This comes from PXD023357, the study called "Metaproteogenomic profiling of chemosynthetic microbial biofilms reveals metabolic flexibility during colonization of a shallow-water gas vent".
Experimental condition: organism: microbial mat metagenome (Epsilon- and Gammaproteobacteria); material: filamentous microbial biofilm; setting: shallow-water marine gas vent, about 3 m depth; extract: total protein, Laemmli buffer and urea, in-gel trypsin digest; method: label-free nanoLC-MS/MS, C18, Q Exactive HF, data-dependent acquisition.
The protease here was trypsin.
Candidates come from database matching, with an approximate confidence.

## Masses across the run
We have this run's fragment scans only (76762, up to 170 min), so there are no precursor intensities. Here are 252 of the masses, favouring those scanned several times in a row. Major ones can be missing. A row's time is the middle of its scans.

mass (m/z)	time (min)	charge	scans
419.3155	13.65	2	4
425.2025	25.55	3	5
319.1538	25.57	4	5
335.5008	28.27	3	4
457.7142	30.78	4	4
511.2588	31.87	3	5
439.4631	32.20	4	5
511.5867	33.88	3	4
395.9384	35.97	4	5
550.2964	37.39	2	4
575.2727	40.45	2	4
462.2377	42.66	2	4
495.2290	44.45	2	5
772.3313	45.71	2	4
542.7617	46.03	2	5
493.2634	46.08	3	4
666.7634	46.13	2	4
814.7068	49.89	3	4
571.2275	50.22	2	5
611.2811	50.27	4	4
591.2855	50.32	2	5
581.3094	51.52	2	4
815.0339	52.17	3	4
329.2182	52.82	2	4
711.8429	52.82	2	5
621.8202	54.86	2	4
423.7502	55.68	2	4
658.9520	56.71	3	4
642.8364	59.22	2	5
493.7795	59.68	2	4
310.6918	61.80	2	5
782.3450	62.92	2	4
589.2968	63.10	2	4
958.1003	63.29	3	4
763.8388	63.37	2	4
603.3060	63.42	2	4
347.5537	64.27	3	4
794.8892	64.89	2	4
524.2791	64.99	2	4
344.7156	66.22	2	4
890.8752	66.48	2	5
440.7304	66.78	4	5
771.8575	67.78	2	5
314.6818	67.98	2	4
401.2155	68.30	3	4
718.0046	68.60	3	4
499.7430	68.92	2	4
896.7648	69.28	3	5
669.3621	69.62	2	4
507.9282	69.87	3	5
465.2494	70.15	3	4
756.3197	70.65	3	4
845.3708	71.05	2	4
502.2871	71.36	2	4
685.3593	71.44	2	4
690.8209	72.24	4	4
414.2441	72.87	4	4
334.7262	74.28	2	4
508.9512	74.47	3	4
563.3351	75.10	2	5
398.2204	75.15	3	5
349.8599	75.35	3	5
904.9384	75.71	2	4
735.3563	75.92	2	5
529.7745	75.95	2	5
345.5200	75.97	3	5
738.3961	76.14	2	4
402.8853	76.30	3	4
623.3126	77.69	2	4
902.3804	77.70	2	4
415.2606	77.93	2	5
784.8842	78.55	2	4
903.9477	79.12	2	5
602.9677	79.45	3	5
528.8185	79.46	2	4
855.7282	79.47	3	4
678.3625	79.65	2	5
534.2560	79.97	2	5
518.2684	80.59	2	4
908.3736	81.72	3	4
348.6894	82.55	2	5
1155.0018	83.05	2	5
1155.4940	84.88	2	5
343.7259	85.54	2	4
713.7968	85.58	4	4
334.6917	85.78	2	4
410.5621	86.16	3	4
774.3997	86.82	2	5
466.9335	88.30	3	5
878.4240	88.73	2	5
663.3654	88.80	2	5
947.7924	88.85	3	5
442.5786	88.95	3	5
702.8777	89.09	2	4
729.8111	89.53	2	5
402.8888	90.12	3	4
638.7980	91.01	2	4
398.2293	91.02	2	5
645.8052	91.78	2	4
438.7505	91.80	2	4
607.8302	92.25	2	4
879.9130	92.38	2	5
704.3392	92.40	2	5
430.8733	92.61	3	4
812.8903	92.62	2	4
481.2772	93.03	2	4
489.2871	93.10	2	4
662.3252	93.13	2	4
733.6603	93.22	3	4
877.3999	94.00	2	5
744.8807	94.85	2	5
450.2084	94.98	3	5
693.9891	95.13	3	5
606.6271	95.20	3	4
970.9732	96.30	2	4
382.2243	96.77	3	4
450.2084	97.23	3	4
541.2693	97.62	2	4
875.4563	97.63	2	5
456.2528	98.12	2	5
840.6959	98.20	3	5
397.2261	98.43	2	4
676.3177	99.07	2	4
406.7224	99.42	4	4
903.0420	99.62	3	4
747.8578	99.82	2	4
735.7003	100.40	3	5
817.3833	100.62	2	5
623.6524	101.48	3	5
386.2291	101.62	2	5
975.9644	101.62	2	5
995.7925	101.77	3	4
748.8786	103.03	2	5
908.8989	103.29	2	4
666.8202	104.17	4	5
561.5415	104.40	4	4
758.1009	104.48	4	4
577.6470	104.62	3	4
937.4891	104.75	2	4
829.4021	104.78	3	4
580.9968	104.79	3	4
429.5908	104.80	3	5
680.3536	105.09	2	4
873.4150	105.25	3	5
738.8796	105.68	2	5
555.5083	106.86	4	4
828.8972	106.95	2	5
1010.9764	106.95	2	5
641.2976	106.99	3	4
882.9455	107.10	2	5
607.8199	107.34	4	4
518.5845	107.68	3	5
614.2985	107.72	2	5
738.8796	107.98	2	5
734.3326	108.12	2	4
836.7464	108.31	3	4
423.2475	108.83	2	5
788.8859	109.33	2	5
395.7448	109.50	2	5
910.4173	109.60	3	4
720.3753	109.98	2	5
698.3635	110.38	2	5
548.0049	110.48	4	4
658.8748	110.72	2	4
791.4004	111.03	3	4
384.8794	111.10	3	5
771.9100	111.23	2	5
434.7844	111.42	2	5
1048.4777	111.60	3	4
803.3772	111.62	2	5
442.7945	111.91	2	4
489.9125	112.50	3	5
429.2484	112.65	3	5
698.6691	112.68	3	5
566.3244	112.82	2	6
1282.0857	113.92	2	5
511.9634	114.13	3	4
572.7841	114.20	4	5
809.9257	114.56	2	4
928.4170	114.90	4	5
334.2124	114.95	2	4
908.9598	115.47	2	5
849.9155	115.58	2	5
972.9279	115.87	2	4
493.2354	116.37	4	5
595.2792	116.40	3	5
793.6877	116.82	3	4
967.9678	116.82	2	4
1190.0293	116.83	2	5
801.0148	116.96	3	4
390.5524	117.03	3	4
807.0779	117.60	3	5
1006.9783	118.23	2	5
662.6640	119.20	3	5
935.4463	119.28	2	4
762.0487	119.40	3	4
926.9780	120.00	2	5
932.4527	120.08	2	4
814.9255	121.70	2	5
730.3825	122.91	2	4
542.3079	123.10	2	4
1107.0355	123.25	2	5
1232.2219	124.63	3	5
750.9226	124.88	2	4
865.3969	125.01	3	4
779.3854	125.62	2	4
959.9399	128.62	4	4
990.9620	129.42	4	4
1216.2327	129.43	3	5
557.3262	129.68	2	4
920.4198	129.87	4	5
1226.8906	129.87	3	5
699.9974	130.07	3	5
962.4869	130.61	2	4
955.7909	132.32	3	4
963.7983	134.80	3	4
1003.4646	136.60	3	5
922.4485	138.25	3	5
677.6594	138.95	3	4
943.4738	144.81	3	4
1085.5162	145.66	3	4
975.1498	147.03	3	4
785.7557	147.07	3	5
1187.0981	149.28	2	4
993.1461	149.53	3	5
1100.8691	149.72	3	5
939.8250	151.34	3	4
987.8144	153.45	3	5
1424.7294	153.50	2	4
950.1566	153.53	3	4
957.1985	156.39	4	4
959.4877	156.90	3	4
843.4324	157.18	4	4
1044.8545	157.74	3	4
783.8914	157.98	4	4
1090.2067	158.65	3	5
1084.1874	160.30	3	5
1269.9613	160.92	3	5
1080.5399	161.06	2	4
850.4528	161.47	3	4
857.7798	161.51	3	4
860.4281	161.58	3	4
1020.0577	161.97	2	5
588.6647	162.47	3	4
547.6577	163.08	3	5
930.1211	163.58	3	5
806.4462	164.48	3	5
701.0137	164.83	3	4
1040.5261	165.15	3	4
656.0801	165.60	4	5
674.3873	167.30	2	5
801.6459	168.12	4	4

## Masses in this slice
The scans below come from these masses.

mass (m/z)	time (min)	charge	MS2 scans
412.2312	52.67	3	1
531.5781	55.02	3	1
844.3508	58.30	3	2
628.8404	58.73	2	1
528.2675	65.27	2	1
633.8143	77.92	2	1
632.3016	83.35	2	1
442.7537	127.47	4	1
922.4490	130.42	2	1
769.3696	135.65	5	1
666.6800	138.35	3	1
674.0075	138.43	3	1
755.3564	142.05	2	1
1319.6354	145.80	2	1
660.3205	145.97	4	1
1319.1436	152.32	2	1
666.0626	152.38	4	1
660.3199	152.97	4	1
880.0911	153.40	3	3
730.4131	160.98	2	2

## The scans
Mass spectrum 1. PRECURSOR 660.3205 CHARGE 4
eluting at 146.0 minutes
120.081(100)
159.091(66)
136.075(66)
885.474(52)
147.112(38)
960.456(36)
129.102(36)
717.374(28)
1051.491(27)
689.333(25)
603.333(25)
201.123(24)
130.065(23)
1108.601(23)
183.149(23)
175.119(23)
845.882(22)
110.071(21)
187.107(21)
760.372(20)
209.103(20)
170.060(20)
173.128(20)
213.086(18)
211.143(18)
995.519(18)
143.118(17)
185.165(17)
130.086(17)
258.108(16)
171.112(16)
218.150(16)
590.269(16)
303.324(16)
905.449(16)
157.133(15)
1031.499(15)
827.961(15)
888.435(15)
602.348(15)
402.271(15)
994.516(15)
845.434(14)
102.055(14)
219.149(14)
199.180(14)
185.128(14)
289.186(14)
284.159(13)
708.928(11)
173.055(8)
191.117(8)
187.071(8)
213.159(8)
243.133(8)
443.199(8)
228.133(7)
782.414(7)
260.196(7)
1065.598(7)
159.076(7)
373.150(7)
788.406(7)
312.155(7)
Annotated peaks:
147.112 y1
218.150 y2
289.186 y3
402.271 y4
602.348 y6
717.374 y7
788.406 y8
845.434 y9
960.456 y10
1031.499 y11
159.076 b2
443.199 b4
590.269 b5
689.333 b6
760.372 b7
888.435 b8
1051.491 b9
129.102 y1-H2O
130.086 y1-NH3
201.123 y2-NH3
143.118 int. VA-CO
157.133 int. AL-CO
171.112 int. VA
173.055 int. N(+0.98)G
185.128 int. AL
187.071 int. AD
243.133 int. EL
258.108 int. ADA
373.150 int. WAD
102.055 imm E
110.071 imm H
120.081 imm F
136.075 imm Y
159.091 imm W
Leading candidate: ASHFFVAQYWADALAN(+0.98)GADAELAAK
Estimated probability: 0.90

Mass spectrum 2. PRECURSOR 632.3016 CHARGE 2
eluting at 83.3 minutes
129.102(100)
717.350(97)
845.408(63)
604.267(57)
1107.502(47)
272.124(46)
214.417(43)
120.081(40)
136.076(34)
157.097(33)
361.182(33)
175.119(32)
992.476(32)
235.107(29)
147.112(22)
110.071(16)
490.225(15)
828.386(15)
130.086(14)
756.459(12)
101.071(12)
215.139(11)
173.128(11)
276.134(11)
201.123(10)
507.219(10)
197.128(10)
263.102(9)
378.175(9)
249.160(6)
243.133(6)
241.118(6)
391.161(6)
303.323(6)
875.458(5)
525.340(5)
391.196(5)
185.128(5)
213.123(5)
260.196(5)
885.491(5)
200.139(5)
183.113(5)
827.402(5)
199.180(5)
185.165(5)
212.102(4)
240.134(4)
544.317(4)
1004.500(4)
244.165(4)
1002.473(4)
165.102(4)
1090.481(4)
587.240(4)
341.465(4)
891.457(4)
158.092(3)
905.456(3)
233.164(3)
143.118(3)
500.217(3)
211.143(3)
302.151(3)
Annotated peaks:
175.119 y1
361.182 y3
490.225 y4
604.267 y5
717.350 y6
845.408 y7
992.476 y8
1107.502 y9
157.097 b2
272.124 b3
158.092 y1-NH3
587.240 y5-NH3
827.402 y7-H2O
828.386 y7-NH3
1090.481 y9-NH3
129.102 a2
235.107 int. DF-CO
263.102 int. DF
276.134 int. FQ
391.161 int. DFQ
101.071 imm Q
120.081 imm F
Leading candidate: GVDFQLNEGER
Estimated probability: 0.99

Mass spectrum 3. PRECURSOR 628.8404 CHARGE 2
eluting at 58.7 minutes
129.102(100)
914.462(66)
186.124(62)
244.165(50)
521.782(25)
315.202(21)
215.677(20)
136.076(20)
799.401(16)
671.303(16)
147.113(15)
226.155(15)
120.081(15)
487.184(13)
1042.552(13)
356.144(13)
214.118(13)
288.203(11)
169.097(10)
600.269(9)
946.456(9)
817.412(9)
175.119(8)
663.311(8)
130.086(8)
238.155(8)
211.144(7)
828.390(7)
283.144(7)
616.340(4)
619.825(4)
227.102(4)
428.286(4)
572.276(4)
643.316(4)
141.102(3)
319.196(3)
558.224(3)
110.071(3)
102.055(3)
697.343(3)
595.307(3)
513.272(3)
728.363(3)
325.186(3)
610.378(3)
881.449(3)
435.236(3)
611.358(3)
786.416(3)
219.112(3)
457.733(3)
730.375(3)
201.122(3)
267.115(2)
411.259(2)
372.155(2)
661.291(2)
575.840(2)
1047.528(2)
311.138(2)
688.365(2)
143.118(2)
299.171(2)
Annotated peaks:
147.113 y1
244.165 y2
315.202 y3
428.286 y4
688.365 y6
817.412 y7
914.462 y8
457.733 y8++
1042.552 y9
521.782 y9++
214.118 b2
697.343 b6
828.390 b7
129.102 y1-H2O
130.086 y1-NH3
226.155 y2-H2O
411.259 y4-NH3
799.401 y7-H2O
513.272 y9-NH3++
325.186 b3-NH3
186.124 a2
619.825 prec-NH3++
141.102 int. AP-CO
169.097 int. AP
227.102 int. PE
356.144 int. PEE
487.184 int. PEEM
600.269 int. PEEMI
671.303 int. PEEMIA
102.055 imm E
Leading candidate: NVKPEEMIAPK via the M+1 peak
Estimated probability: 0.99

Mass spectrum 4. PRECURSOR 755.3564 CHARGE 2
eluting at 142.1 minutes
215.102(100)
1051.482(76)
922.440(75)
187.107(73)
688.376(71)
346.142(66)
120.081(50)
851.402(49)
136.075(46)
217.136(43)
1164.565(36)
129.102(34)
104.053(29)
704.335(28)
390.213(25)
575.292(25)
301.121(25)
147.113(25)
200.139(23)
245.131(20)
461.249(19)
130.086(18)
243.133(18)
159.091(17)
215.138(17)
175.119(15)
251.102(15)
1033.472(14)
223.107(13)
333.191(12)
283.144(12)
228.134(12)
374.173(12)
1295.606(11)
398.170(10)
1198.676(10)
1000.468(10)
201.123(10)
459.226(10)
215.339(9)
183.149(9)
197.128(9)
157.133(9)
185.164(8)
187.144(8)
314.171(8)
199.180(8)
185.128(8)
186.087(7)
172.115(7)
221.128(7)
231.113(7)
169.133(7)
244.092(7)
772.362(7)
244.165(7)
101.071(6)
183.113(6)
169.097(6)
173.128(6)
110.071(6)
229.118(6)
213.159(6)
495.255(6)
Annotated peaks: nothing assigned
Leading candidate: no peptide assigned

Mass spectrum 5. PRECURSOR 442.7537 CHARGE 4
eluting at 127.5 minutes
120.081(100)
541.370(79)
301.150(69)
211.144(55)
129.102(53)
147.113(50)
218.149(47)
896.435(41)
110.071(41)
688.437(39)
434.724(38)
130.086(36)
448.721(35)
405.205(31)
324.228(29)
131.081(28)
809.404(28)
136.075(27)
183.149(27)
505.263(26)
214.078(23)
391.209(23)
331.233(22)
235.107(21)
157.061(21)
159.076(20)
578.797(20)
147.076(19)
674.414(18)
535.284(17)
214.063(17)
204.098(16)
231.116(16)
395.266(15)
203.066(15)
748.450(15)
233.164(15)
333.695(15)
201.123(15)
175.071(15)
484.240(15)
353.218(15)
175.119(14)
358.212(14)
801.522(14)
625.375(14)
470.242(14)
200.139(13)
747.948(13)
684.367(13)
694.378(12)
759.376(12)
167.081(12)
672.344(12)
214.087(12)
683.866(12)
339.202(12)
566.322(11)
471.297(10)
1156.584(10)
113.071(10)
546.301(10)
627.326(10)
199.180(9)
Annotated peaks:
147.113 y1
218.149 y2
331.233 y3
541.370 y5
688.437 y6
801.522 y7
674.414 y12++
747.948 y13++
566.322 y15+++
159.076 b2
484.240 b9++
129.102 y1-H2O
130.086 y1-NH3
200.139 y2-H2O
201.123 y2-NH3
131.081 a2
324.228 int. PLI
358.212 int. IFP
395.266 int. PLIA
471.297 int. IFPL
110.071 imm H
120.081 imm F
748.450 y13++ M+1
Leading candidate: ASDFVRPGHIFPLIAK
Estimated probability: 0.99

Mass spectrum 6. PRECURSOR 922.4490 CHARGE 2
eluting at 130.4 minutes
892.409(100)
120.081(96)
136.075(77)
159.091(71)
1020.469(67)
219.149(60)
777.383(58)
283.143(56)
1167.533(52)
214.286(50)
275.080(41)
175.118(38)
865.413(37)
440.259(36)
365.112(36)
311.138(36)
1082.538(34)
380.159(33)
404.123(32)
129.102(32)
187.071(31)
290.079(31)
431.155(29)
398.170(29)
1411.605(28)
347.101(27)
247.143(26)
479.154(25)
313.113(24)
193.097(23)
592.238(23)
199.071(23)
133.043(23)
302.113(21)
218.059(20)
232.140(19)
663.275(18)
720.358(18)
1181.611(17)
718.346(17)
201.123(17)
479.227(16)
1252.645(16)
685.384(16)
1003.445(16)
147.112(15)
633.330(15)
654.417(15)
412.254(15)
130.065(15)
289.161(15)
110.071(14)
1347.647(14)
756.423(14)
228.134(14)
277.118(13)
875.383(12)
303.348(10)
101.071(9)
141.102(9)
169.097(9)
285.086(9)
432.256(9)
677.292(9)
Annotated peaks:
365.112 y3
479.154 y5
592.238 y6
663.275 y7
311.138 b2
398.170 b3
1082.538 b9
1181.611 b10
1252.645 b11
187.071 y2-H2O
347.101 y3-H2O
404.123 y4-H2O
380.159 b3-H2O
283.143 a2
228.134 int. LGG
275.080 int. GGC(+57.02)
101.071 imm Q
120.081 imm F
133.043 imm C(cam)
136.075 imm Y
Leading candidate: FYSATQKLE(+14.02)VALGGC(+57.02)EG
Estimated probability: 0.25
Lower-ranked matches: FYSATQK(+14.02)LEVALGGC(+57.02)EG (0.15)

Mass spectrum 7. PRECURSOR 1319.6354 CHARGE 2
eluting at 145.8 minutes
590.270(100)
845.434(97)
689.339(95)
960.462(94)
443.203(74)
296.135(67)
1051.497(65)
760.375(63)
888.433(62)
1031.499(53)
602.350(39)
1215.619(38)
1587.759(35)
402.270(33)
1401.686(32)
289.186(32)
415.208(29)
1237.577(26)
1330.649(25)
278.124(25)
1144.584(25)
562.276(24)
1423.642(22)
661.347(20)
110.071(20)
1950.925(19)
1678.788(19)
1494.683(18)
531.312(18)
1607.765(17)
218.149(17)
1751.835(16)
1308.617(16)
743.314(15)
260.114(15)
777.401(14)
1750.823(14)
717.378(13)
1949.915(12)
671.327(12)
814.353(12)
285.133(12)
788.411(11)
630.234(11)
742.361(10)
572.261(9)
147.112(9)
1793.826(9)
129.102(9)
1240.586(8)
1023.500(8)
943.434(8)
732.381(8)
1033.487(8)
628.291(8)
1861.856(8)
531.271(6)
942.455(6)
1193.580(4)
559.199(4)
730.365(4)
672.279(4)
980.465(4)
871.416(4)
The same neutral mass as scan 1, at another charge and at about the same time. Shared peaks include scan 1's y3, y4, y6, y7, y8, y9, y10 and y11.
Annotated peaks:
147.112 y1
218.149 y2
289.186 y3
402.270 y4
531.312 y5
602.350 y6
717.378 y7
788.411 y8
845.434 y9
960.462 y10
1031.499 y11
1144.584 y12
1215.619 y13
1330.649 y14
1401.686 y15
1587.759 y16
1750.823 y17
1949.915 y19
1240.586 y23++
296.135 b3
443.203 b4
590.270 b5
689.339 b6
760.375 b7
888.433 b8
1051.497 b9
1237.577 b10
1308.617 b11
1423.642 b12
1494.683 b13
1607.765 b14
1678.788 b15
1793.826 b16
129.102 y1-H2O
942.455 y10-H2O
943.434 y10-NH3
1861.856 y18-NH3
278.124 b3-H2O
572.261 b5-H2O
671.327 b6-H2O
742.361 b7-H2O
871.416 b8-NH3
1033.487 b9-H2O
415.208 a4
562.276 a5
661.347 a6
732.381 a7
1023.500 a9
285.133 int. HF
531.271 int. HFFV
110.071 imm H
1751.835 y17 M+1
1950.925 y19 M+1
Leading candidate: ASHFFVAQYWADALAN(+0.98)GADAELAAK
Estimated probability: 0.99

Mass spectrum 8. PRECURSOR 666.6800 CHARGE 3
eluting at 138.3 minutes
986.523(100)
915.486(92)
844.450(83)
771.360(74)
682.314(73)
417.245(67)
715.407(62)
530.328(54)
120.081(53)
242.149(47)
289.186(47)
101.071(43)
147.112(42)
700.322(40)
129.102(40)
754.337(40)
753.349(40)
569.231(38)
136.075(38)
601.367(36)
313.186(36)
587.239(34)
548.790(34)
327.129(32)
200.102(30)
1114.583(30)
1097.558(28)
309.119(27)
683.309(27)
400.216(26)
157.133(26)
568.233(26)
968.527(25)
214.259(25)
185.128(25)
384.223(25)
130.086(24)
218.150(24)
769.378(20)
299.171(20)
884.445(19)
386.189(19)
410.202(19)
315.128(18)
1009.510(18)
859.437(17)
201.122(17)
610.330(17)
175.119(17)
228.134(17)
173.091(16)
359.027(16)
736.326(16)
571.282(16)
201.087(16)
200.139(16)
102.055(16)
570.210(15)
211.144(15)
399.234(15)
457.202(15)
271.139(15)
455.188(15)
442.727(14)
Annotated peaks:
147.112 y1
218.150 y2
289.186 y3
417.245 y4
530.328 y5
601.367 y6
715.407 y7
844.450 y8
915.486 y9
986.523 y10
1114.583 y11
587.239 b5
700.322 b6
771.360 b7
884.445 b8
129.102 y1-H2O
130.086 y1-NH3
200.139 y2-H2O
201.122 y2-NH3
399.234 y4-H2O
400.216 y4-NH3
1097.558 y11-NH3
548.790 y11-H2O++
327.129 b3-H2O
455.188 b4-H2O
569.231 b5-H2O
570.210 b5-NH3
682.314 b6-H2O
753.349 b7-H2O
754.337 b7-NH3
102.055 a1
157.133 int. IA-CO
173.091 int. AE-CO
185.128 int. IA
200.102 int. QA
201.087 int. AE
228.134 int. NI
242.149 int. IQ
271.139 int. QAA
299.171 int. NIA
313.186 int. AIQ
315.128 int. AEN
384.223 int. AIQA
101.071 imm Q
Leading candidate: ESQQNIAIQAAENAIQAAK
Estimated probability: 0.99

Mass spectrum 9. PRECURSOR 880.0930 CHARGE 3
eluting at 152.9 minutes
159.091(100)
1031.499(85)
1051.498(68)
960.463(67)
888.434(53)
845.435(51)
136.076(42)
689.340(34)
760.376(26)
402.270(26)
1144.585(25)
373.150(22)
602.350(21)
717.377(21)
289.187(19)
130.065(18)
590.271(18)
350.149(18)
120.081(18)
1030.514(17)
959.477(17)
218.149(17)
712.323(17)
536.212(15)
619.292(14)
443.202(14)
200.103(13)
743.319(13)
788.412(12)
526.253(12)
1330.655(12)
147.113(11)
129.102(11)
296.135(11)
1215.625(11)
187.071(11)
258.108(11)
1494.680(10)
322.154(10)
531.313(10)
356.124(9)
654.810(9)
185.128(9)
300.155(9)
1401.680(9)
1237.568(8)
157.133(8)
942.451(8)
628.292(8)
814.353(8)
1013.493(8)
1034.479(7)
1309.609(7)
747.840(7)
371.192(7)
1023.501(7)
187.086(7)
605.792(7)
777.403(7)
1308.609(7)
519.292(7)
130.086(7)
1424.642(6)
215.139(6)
The same neutral mass as scan 7, in a different charge state, but 7 min later. Recurring here: scan 7's y8, y9, y10, y11, y12, y13, y14 and y15.
Annotated peaks:
147.113 y1
218.149 y2
289.187 y3
402.270 y4
531.313 y5
602.350 y6
717.377 y7
788.412 y8
845.435 y9
960.463 y10
1031.499 y11
1144.585 y12
1215.625 y13
1330.655 y14
1401.680 y15
296.135 b3
443.202 b4
590.271 b5
689.340 b6
760.376 b7
888.434 b8
1051.498 b9
526.253 b9++
1237.568 b10
619.292 b10++
1308.609 b11
654.810 b11++
712.323 b12++
1494.680 b13
747.840 b13++
129.102 y1-H2O
130.086 y1-NH3
942.451 y10-H2O
1013.493 y11-H2O
1034.479 b9-NH3
1023.501 a9
157.133 int. AL-CO
185.128 int. AL
187.071 int. AD
200.103 int. AQ
258.108 int. ADA
300.155 int. DAL
322.154 int. YW-CO
350.149 int. YW
371.192 int. ADAL
373.150 int. WAD
536.212 int. YWAD
120.081 imm F
136.076 imm Y
159.091 imm W
1309.609 b11 M+1
Leading candidate: ASHFFVAQYWADALAN(+0.98)GADAELAAK
Estimated probability: 0.98

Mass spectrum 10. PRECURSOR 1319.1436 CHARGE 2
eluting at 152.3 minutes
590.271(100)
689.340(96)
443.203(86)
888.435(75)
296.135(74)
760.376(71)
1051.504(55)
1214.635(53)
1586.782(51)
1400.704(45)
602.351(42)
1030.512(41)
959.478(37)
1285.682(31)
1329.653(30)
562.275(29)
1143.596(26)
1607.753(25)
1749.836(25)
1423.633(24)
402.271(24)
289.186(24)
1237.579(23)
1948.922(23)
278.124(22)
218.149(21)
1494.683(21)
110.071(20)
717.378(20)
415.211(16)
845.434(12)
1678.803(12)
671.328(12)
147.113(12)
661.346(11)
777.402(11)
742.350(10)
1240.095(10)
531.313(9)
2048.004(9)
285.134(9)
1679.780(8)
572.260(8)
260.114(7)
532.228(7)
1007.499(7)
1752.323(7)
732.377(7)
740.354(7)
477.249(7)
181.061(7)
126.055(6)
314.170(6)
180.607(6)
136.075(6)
Against scan 1, this peptide measures about 0.98 Da lighter. Shared peaks include scan 1's b9, y1, y2, y3, y4, y6, y7 and y9. Moved by the same mass: scan 1's y10 to 959.478, y11 to 1030.512.
Annotated peaks:
147.113 y1
218.149 y2
289.186 y3
402.271 y4
531.313 y5
602.351 y6
717.378 y7
845.434 y9
959.478 y10
1030.512 y11
1143.596 y12
1214.635 y13
1329.653 y14
1400.704 y15
1586.782 y16
1749.836 y17
1948.922 y19
2048.004 y20
1240.095 y23++
296.135 b3
443.203 b4
590.271 b5
689.340 b6
760.376 b7
888.435 b8
1051.504 b9
1237.579 b10
1423.633 b12
1494.683 b13
1607.753 b14
1678.803 b15
278.124 b3-H2O
572.260 b5-H2O
671.328 b6-H2O
415.211 a4
562.275 a5
661.346 a6
732.377 a7
285.134 int. HF
314.170 int. AEL
110.071 imm H
136.075 imm Y
Leading candidate: ASHFFVAQYWADALANGADAELAAK
Estimated probability: 0.99

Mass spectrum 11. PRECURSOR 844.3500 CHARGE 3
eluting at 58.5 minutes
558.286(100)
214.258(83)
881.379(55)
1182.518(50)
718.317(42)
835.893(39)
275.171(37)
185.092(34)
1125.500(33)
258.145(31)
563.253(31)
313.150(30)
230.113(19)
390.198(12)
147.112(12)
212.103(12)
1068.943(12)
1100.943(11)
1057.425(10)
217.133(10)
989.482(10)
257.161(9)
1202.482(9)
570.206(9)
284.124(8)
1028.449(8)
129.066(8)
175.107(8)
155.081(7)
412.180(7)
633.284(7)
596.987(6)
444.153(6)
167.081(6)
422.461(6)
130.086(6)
Annotated peaks:
147.112 y1
275.171 y2
390.198 y3
558.286 y5
718.317 y6
881.379 y7
1028.449 y8
1125.500 y9
563.253 y9++
1182.518 y10
1202.482 b13
130.086 y1-NH3
257.161 y2-H2O
258.145 y2-NH3
155.081 int. GP
212.103 int. ASA-H2O
230.113 int. ASA
284.124 int. PAD
412.180 int. PADQ
444.153 int. C(+57.02)PAD
Leading candidate: GSTTSGC(+57.02)GHASAQM(+15.99)GPFYC(+57.02)PADQK
Estimated probability: 0.90

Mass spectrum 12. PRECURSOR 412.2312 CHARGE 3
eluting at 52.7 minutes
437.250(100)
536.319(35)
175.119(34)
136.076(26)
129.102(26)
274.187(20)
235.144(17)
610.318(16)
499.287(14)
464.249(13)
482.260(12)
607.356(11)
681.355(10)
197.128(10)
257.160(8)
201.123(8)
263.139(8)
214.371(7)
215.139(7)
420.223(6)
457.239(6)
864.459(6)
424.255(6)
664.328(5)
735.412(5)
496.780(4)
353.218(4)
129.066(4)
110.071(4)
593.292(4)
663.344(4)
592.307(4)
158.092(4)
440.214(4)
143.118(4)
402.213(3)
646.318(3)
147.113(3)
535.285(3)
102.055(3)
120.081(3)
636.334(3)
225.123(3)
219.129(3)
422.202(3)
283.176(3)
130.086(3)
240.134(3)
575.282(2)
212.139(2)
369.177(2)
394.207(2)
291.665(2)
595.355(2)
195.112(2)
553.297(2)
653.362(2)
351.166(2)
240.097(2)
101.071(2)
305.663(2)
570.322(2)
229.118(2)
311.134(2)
Annotated peaks:
175.119 y1
274.187 y2
437.250 y3
219.129 y3++
536.319 y4
607.356 y5
735.412 y6
864.459 y7
496.780 y8++
158.092 y1-NH3
257.160 y2-NH3
420.223 y3-NH3
225.123 b2-H2O
353.218 b3-H2O
482.260 b4-H2O
610.318 b5-H2O
305.663 b5-H2O++
681.355 b6-H2O
102.055 a1
215.139 a2
235.144 int. VY-CO
263.139 int. VY
457.239 int. KEQA
499.287 int. IKEQ
101.071 imm Q
136.076 imm Y
Leading candidate: EIKEQAVYVR
Estimated probability: 0.99

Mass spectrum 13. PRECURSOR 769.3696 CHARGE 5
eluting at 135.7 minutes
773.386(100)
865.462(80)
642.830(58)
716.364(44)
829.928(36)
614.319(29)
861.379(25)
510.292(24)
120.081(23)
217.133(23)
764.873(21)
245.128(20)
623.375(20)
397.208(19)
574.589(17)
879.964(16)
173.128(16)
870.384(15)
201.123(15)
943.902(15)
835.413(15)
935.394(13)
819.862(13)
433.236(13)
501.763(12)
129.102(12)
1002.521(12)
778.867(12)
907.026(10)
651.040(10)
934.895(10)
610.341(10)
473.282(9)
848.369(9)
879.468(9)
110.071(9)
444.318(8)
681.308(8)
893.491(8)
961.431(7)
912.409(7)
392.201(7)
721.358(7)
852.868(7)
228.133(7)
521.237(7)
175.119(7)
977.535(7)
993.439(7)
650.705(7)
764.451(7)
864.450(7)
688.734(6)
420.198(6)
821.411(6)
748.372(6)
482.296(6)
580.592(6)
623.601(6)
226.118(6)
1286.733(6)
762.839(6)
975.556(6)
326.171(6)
Annotated peaks:
175.119 y1
473.282 y4
610.341 y5
865.462 y8
433.236 y8++
1002.521 y9
501.763 y9++
614.319 y11++
642.830 y12++
716.364 y13++
773.386 y14++
829.928 y15++
879.468 y16++
764.873 y14-NH3++
821.411 y15-NH3++
217.133 int. PF-CO
226.118 int. PQ
228.133 int. LN
245.128 int. PF
420.198 int. GPQH
521.237 int. PFFE
110.071 imm H
120.081 imm F
879.964 y16++ M+1
Leading candidate: LTPFFEN(+0.98)LNFERDDNTMVINFGPQHPSAHGQLR
Estimated probability: 0.30
Lower-ranked matches: LTPFFENLN(+0.98)FERDDNTMVINFGPQHPSAHGQLR (0.30); LTPFFENLNFERDDN(+0.98)TMVINFGPQHPSAHGQLR (0.25)

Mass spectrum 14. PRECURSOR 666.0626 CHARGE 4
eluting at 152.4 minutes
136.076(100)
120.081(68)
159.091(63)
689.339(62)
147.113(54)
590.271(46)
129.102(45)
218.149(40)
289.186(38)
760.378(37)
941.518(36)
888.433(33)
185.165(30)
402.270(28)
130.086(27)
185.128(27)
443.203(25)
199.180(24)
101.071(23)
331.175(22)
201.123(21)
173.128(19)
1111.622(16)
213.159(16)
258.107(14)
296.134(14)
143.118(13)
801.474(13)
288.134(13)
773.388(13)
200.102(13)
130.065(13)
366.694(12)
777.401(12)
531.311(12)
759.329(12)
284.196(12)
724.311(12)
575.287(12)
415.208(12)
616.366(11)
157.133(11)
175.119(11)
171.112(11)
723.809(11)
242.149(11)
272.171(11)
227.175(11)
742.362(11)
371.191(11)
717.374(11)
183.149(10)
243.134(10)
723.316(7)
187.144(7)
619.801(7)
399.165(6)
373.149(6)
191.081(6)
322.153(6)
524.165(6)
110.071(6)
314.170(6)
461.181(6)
Against scan 10, the neutral mass is about 23.95 Da heavier. The peaks in common include scan 10's b6, b7, b8, y1, y2, y3, y4 and y5.
Annotated peaks:
147.113 y1
218.149 y2
289.186 y3
402.270 y4
531.311 y5
619.801 y13++
296.134 b3
443.203 b4
590.271 b5
689.339 b6
760.378 b7
888.433 b8
129.102 y1-H2O
130.086 y1-NH3
201.123 y2-NH3
724.311 y7-NH3
742.362 b7-H2O
415.208 a4
143.118 int. VA-CO
157.133 int. AL-CO
171.112 int. VA
185.128 int. AL
200.102 int. AQ
243.134 int. EL
258.107 int. ADA
314.170 int. AEL
371.191 int. ADAL
373.149 int. WAD
101.071 imm Q
110.071 imm H
120.081 imm F
136.076 imm Y
159.091 imm W
Leading candidate: ASHFFVAQYWADALANGADAELAAK with an aluminium ion in place of three protons (+23.958 Da); the site is not settled
Estimated probability: 0.90

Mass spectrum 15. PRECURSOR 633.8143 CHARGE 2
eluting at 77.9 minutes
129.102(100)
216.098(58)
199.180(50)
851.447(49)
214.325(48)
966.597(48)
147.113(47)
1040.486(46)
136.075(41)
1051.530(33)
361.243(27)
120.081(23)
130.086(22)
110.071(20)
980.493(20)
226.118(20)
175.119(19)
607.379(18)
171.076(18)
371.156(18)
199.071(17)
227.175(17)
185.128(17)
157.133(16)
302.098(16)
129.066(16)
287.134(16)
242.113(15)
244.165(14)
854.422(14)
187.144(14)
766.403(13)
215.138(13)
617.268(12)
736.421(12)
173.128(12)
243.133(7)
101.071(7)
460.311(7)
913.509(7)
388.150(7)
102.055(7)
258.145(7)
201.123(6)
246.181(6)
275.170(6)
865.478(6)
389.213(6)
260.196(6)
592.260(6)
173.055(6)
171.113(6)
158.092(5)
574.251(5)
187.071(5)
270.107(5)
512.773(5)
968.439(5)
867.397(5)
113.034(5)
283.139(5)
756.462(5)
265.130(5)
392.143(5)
Annotated peaks: nothing assigned
Leading candidate: not identified

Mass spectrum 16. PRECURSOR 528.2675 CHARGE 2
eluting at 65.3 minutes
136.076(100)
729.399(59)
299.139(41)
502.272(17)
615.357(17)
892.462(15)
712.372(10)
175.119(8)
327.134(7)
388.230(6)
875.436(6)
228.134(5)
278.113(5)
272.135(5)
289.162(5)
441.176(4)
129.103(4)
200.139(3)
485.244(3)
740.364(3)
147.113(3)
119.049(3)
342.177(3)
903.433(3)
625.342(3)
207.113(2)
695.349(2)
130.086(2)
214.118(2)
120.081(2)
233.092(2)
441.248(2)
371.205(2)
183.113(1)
Annotated peaks:
175.119 y1
289.162 y2
388.230 y3
502.272 y4
615.357 y5
729.399 y6
892.462 y7
327.134 b2
441.176 b3
272.135 y2-NH3
371.205 y3-NH3
485.244 y4-NH3
712.372 y6-NH3
875.436 y7-NH3
299.139 a2
200.139 int. NL-CO
214.118 int. NV
228.134 int. NL
278.113 int. YN
342.177 int. NLN
441.248 int. NLNV
136.076 imm Y
Leading candidate: YYNLNVNR
Estimated probability: 0.99

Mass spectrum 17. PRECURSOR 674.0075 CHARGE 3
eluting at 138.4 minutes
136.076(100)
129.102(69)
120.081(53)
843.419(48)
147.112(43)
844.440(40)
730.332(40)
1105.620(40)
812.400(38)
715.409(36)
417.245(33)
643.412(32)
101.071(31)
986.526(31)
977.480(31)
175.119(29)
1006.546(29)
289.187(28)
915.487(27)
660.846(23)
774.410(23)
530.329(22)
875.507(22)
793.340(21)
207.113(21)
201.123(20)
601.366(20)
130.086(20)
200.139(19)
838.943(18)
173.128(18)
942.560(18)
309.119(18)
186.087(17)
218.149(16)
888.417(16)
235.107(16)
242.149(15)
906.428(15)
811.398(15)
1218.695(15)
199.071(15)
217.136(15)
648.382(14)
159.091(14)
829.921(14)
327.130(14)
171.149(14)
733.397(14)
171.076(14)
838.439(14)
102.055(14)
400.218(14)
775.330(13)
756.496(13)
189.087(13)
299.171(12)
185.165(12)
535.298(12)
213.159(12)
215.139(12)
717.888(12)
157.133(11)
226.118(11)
Annotated peaks: nothing assigned
Leading candidate: unidentified

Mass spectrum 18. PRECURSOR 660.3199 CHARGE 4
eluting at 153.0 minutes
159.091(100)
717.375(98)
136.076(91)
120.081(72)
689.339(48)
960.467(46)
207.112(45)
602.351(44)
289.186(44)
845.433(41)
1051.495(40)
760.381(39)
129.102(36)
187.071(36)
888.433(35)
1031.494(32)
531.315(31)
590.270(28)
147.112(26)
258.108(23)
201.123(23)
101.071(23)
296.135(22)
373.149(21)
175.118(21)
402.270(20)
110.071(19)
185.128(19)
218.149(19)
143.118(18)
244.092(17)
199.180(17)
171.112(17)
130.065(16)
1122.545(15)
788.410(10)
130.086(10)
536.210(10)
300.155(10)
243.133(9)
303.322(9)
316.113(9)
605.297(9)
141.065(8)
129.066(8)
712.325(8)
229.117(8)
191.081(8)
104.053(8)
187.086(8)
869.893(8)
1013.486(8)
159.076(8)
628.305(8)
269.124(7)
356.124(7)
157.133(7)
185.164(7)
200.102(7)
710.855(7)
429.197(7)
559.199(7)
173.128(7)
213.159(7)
The same precursor as scan 1, but 7 min later. The peaks in common include that scan's y3, y4, y6, y7, y8, y9, y10 and y11.
Annotated peaks:
147.112 y1
218.149 y2
289.186 y3
402.270 y4
531.315 y5
602.351 y6
717.375 y7
788.410 y8
845.433 y9
960.467 y10
1031.494 y11
159.076 b2
296.135 b3
590.270 b5
689.339 b6
760.381 b7
888.433 b8
1051.495 b9
712.325 b12++
129.102 y1-H2O
130.086 y1-NH3
201.123 y2-NH3
1013.486 y11-H2O
141.065 b2-H2O
129.066 int. GA
143.118 int. VA-CO
157.133 int. AL-CO
171.112 int. VA
185.128 int. AL
187.071 int. AD
200.102 int. AQ
243.133 int. EL
244.092 int. AN(+0.98)G
258.108 int. ADA
300.155 int. DAL
316.113 int. DAE
373.149 int. WAD
429.197 int. DAEL
536.210 int. YWAD
101.071 imm Q
110.071 imm H
120.081 imm F
136.076 imm Y
159.091 imm W
Leading candidate: ASHFFVAQYWADALAN(+0.98)GADAELAAK
Estimated probability: 0.90

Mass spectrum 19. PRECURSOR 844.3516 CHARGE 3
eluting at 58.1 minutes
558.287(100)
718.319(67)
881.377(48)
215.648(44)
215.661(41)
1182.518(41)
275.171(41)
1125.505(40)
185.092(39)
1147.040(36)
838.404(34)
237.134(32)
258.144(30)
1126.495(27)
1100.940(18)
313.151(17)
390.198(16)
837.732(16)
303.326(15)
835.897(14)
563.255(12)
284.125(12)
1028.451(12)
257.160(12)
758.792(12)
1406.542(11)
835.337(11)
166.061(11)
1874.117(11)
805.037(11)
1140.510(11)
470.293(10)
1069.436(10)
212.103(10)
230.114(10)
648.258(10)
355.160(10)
Same precursor as scan 11 and at about the same time. Shared peaks include scan 11's y3, y5, y6, y7, y8, y9, y9++ and y10.
Annotated peaks:
275.171 y2
390.198 y3
558.287 y5
718.319 y6
881.377 y7
1028.451 y8
1125.505 y9
563.255 y9++
1182.518 y10
1406.542 b15
257.160 y2-H2O
258.144 y2-NH3
212.103 int. ASA-H2O
230.114 int. ASA
284.125 int. PAD
Leading candidate: GSTTSGC(+57.02)GHASAQM(+15.99)GPFYC(+57.02)PADQK
Estimated probability: 0.90

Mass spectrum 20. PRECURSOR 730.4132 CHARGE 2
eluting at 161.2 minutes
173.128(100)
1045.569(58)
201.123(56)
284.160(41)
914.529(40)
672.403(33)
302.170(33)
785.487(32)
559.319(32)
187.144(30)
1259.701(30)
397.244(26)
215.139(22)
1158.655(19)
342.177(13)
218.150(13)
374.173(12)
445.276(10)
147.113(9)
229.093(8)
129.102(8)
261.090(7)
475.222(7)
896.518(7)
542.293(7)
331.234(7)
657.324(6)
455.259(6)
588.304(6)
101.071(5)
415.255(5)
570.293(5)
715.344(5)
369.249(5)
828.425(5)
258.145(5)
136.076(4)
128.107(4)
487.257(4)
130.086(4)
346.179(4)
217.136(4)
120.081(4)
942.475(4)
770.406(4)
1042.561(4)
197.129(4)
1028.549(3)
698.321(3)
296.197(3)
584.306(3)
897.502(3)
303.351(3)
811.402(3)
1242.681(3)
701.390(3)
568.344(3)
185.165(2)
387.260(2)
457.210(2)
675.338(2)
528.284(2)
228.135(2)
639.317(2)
Annotated peaks:
147.113 y1
218.150 y2
331.234 y3
445.276 y4
559.319 y5
672.403 y6
785.487 y7
914.529 y8
1045.569 y9
1158.655 y10
1259.701 y11
201.123 b2
302.170 b3
415.255 b4
675.338 b6
1242.681 b11
129.102 y1-H2O
130.086 y1-NH3
542.293 y5-NH3
896.518 y8-H2O
897.502 y8-NH3
1028.549 y9-NH3
284.160 b3-H2O
397.244 b4-H2O
528.284 b5-H2O
657.324 b6-H2O
770.406 b7-H2O
173.128 a2
387.260 a4
187.144 int. TL-CO
197.129 int. TL-H2O
215.139 int. TL
228.135 int. IN
229.093 int. NN
261.090 int. ME
342.177 int. INN
346.179 int. TLM
374.173 int. LME
455.259 int. LINN
475.222 int. TLME
487.257 int. LMEL
Leading candidate: TVTLMELINNIAK
Estimated probability: 0.99

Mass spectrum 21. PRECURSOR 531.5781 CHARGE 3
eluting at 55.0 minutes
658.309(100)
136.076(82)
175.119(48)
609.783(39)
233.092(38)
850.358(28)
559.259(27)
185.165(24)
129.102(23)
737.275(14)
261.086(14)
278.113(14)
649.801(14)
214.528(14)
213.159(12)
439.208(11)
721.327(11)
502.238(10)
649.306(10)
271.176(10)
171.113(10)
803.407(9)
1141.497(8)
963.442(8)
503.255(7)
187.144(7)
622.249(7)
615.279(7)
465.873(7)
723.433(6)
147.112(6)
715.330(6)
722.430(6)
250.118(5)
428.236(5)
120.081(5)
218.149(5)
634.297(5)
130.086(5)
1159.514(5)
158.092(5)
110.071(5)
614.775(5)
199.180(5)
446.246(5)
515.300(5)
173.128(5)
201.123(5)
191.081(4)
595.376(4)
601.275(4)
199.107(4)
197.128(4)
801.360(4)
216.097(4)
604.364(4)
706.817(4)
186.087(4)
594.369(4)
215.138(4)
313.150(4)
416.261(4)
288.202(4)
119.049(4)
Annotated peaks:
175.119 y1
446.246 y3
502.238 y8++
559.259 y9++
609.783 y10++
658.309 y11++
439.208 y11+++
715.330 y12++
278.113 b2
158.092 y1-NH3
428.236 y3-H2O
615.279 y5-NH3
801.360 y6-NH3
601.275 y10-NH3++
649.306 y11-H2O++
649.801 y11-NH3++
706.817 y12-NH3++
261.086 b2-NH3
250.118 a2
171.113 int. PT-CO
186.087 int. NA
199.107 int. PT
216.097 int. TN
313.150 int. NPT
136.076 imm Y
Leading candidate: YNPTNANWADRDR
Estimated probability: 0.99

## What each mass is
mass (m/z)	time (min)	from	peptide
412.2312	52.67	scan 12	EIKEQAVYVR
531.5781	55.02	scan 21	YNPTNANWADRDR
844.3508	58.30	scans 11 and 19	GSTTSGC(+57.02)GHASAQM(+15.99)GPFYC(+57.02)PADQK
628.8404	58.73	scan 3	NVKPEEMIAPK via the M+1 peak
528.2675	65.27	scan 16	YYNLNVNR
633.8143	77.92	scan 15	no label
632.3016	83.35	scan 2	GVDFQLNEGER
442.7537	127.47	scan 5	ASDFVRPGHIFPLIAK
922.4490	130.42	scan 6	FYSATQKLE(+14.02)VALGGC(+57.02)EG (only a guess)
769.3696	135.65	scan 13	LTPFFEN(+0.98)LNFERDDNTMVINFGPQHPSAHGQLR (uncertain)
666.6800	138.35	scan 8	ESQQNIAIQAAENAIQAAK
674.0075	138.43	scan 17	no label
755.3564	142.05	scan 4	no label
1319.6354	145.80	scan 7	ASHFFVAQYWADALAN(+0.98)GADAELAAK
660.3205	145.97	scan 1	ASHFFVAQYWADALAN(+0.98)GADAELAAK
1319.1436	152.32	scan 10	ASHFFVAQYWADALANGADAELAAK
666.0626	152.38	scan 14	ASHFFVAQYWADALANGADAELAAK and an aluminium ion in place of three protons (+23.958 Da), position not fixed by the fragments
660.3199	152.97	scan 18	ASHFFVAQYWADALAN(+0.98)GADAELAAK
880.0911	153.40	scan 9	ASHFFVAQYWADALAN(+0.98)GADAELAAK
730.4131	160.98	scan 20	TVTLMELINNIAK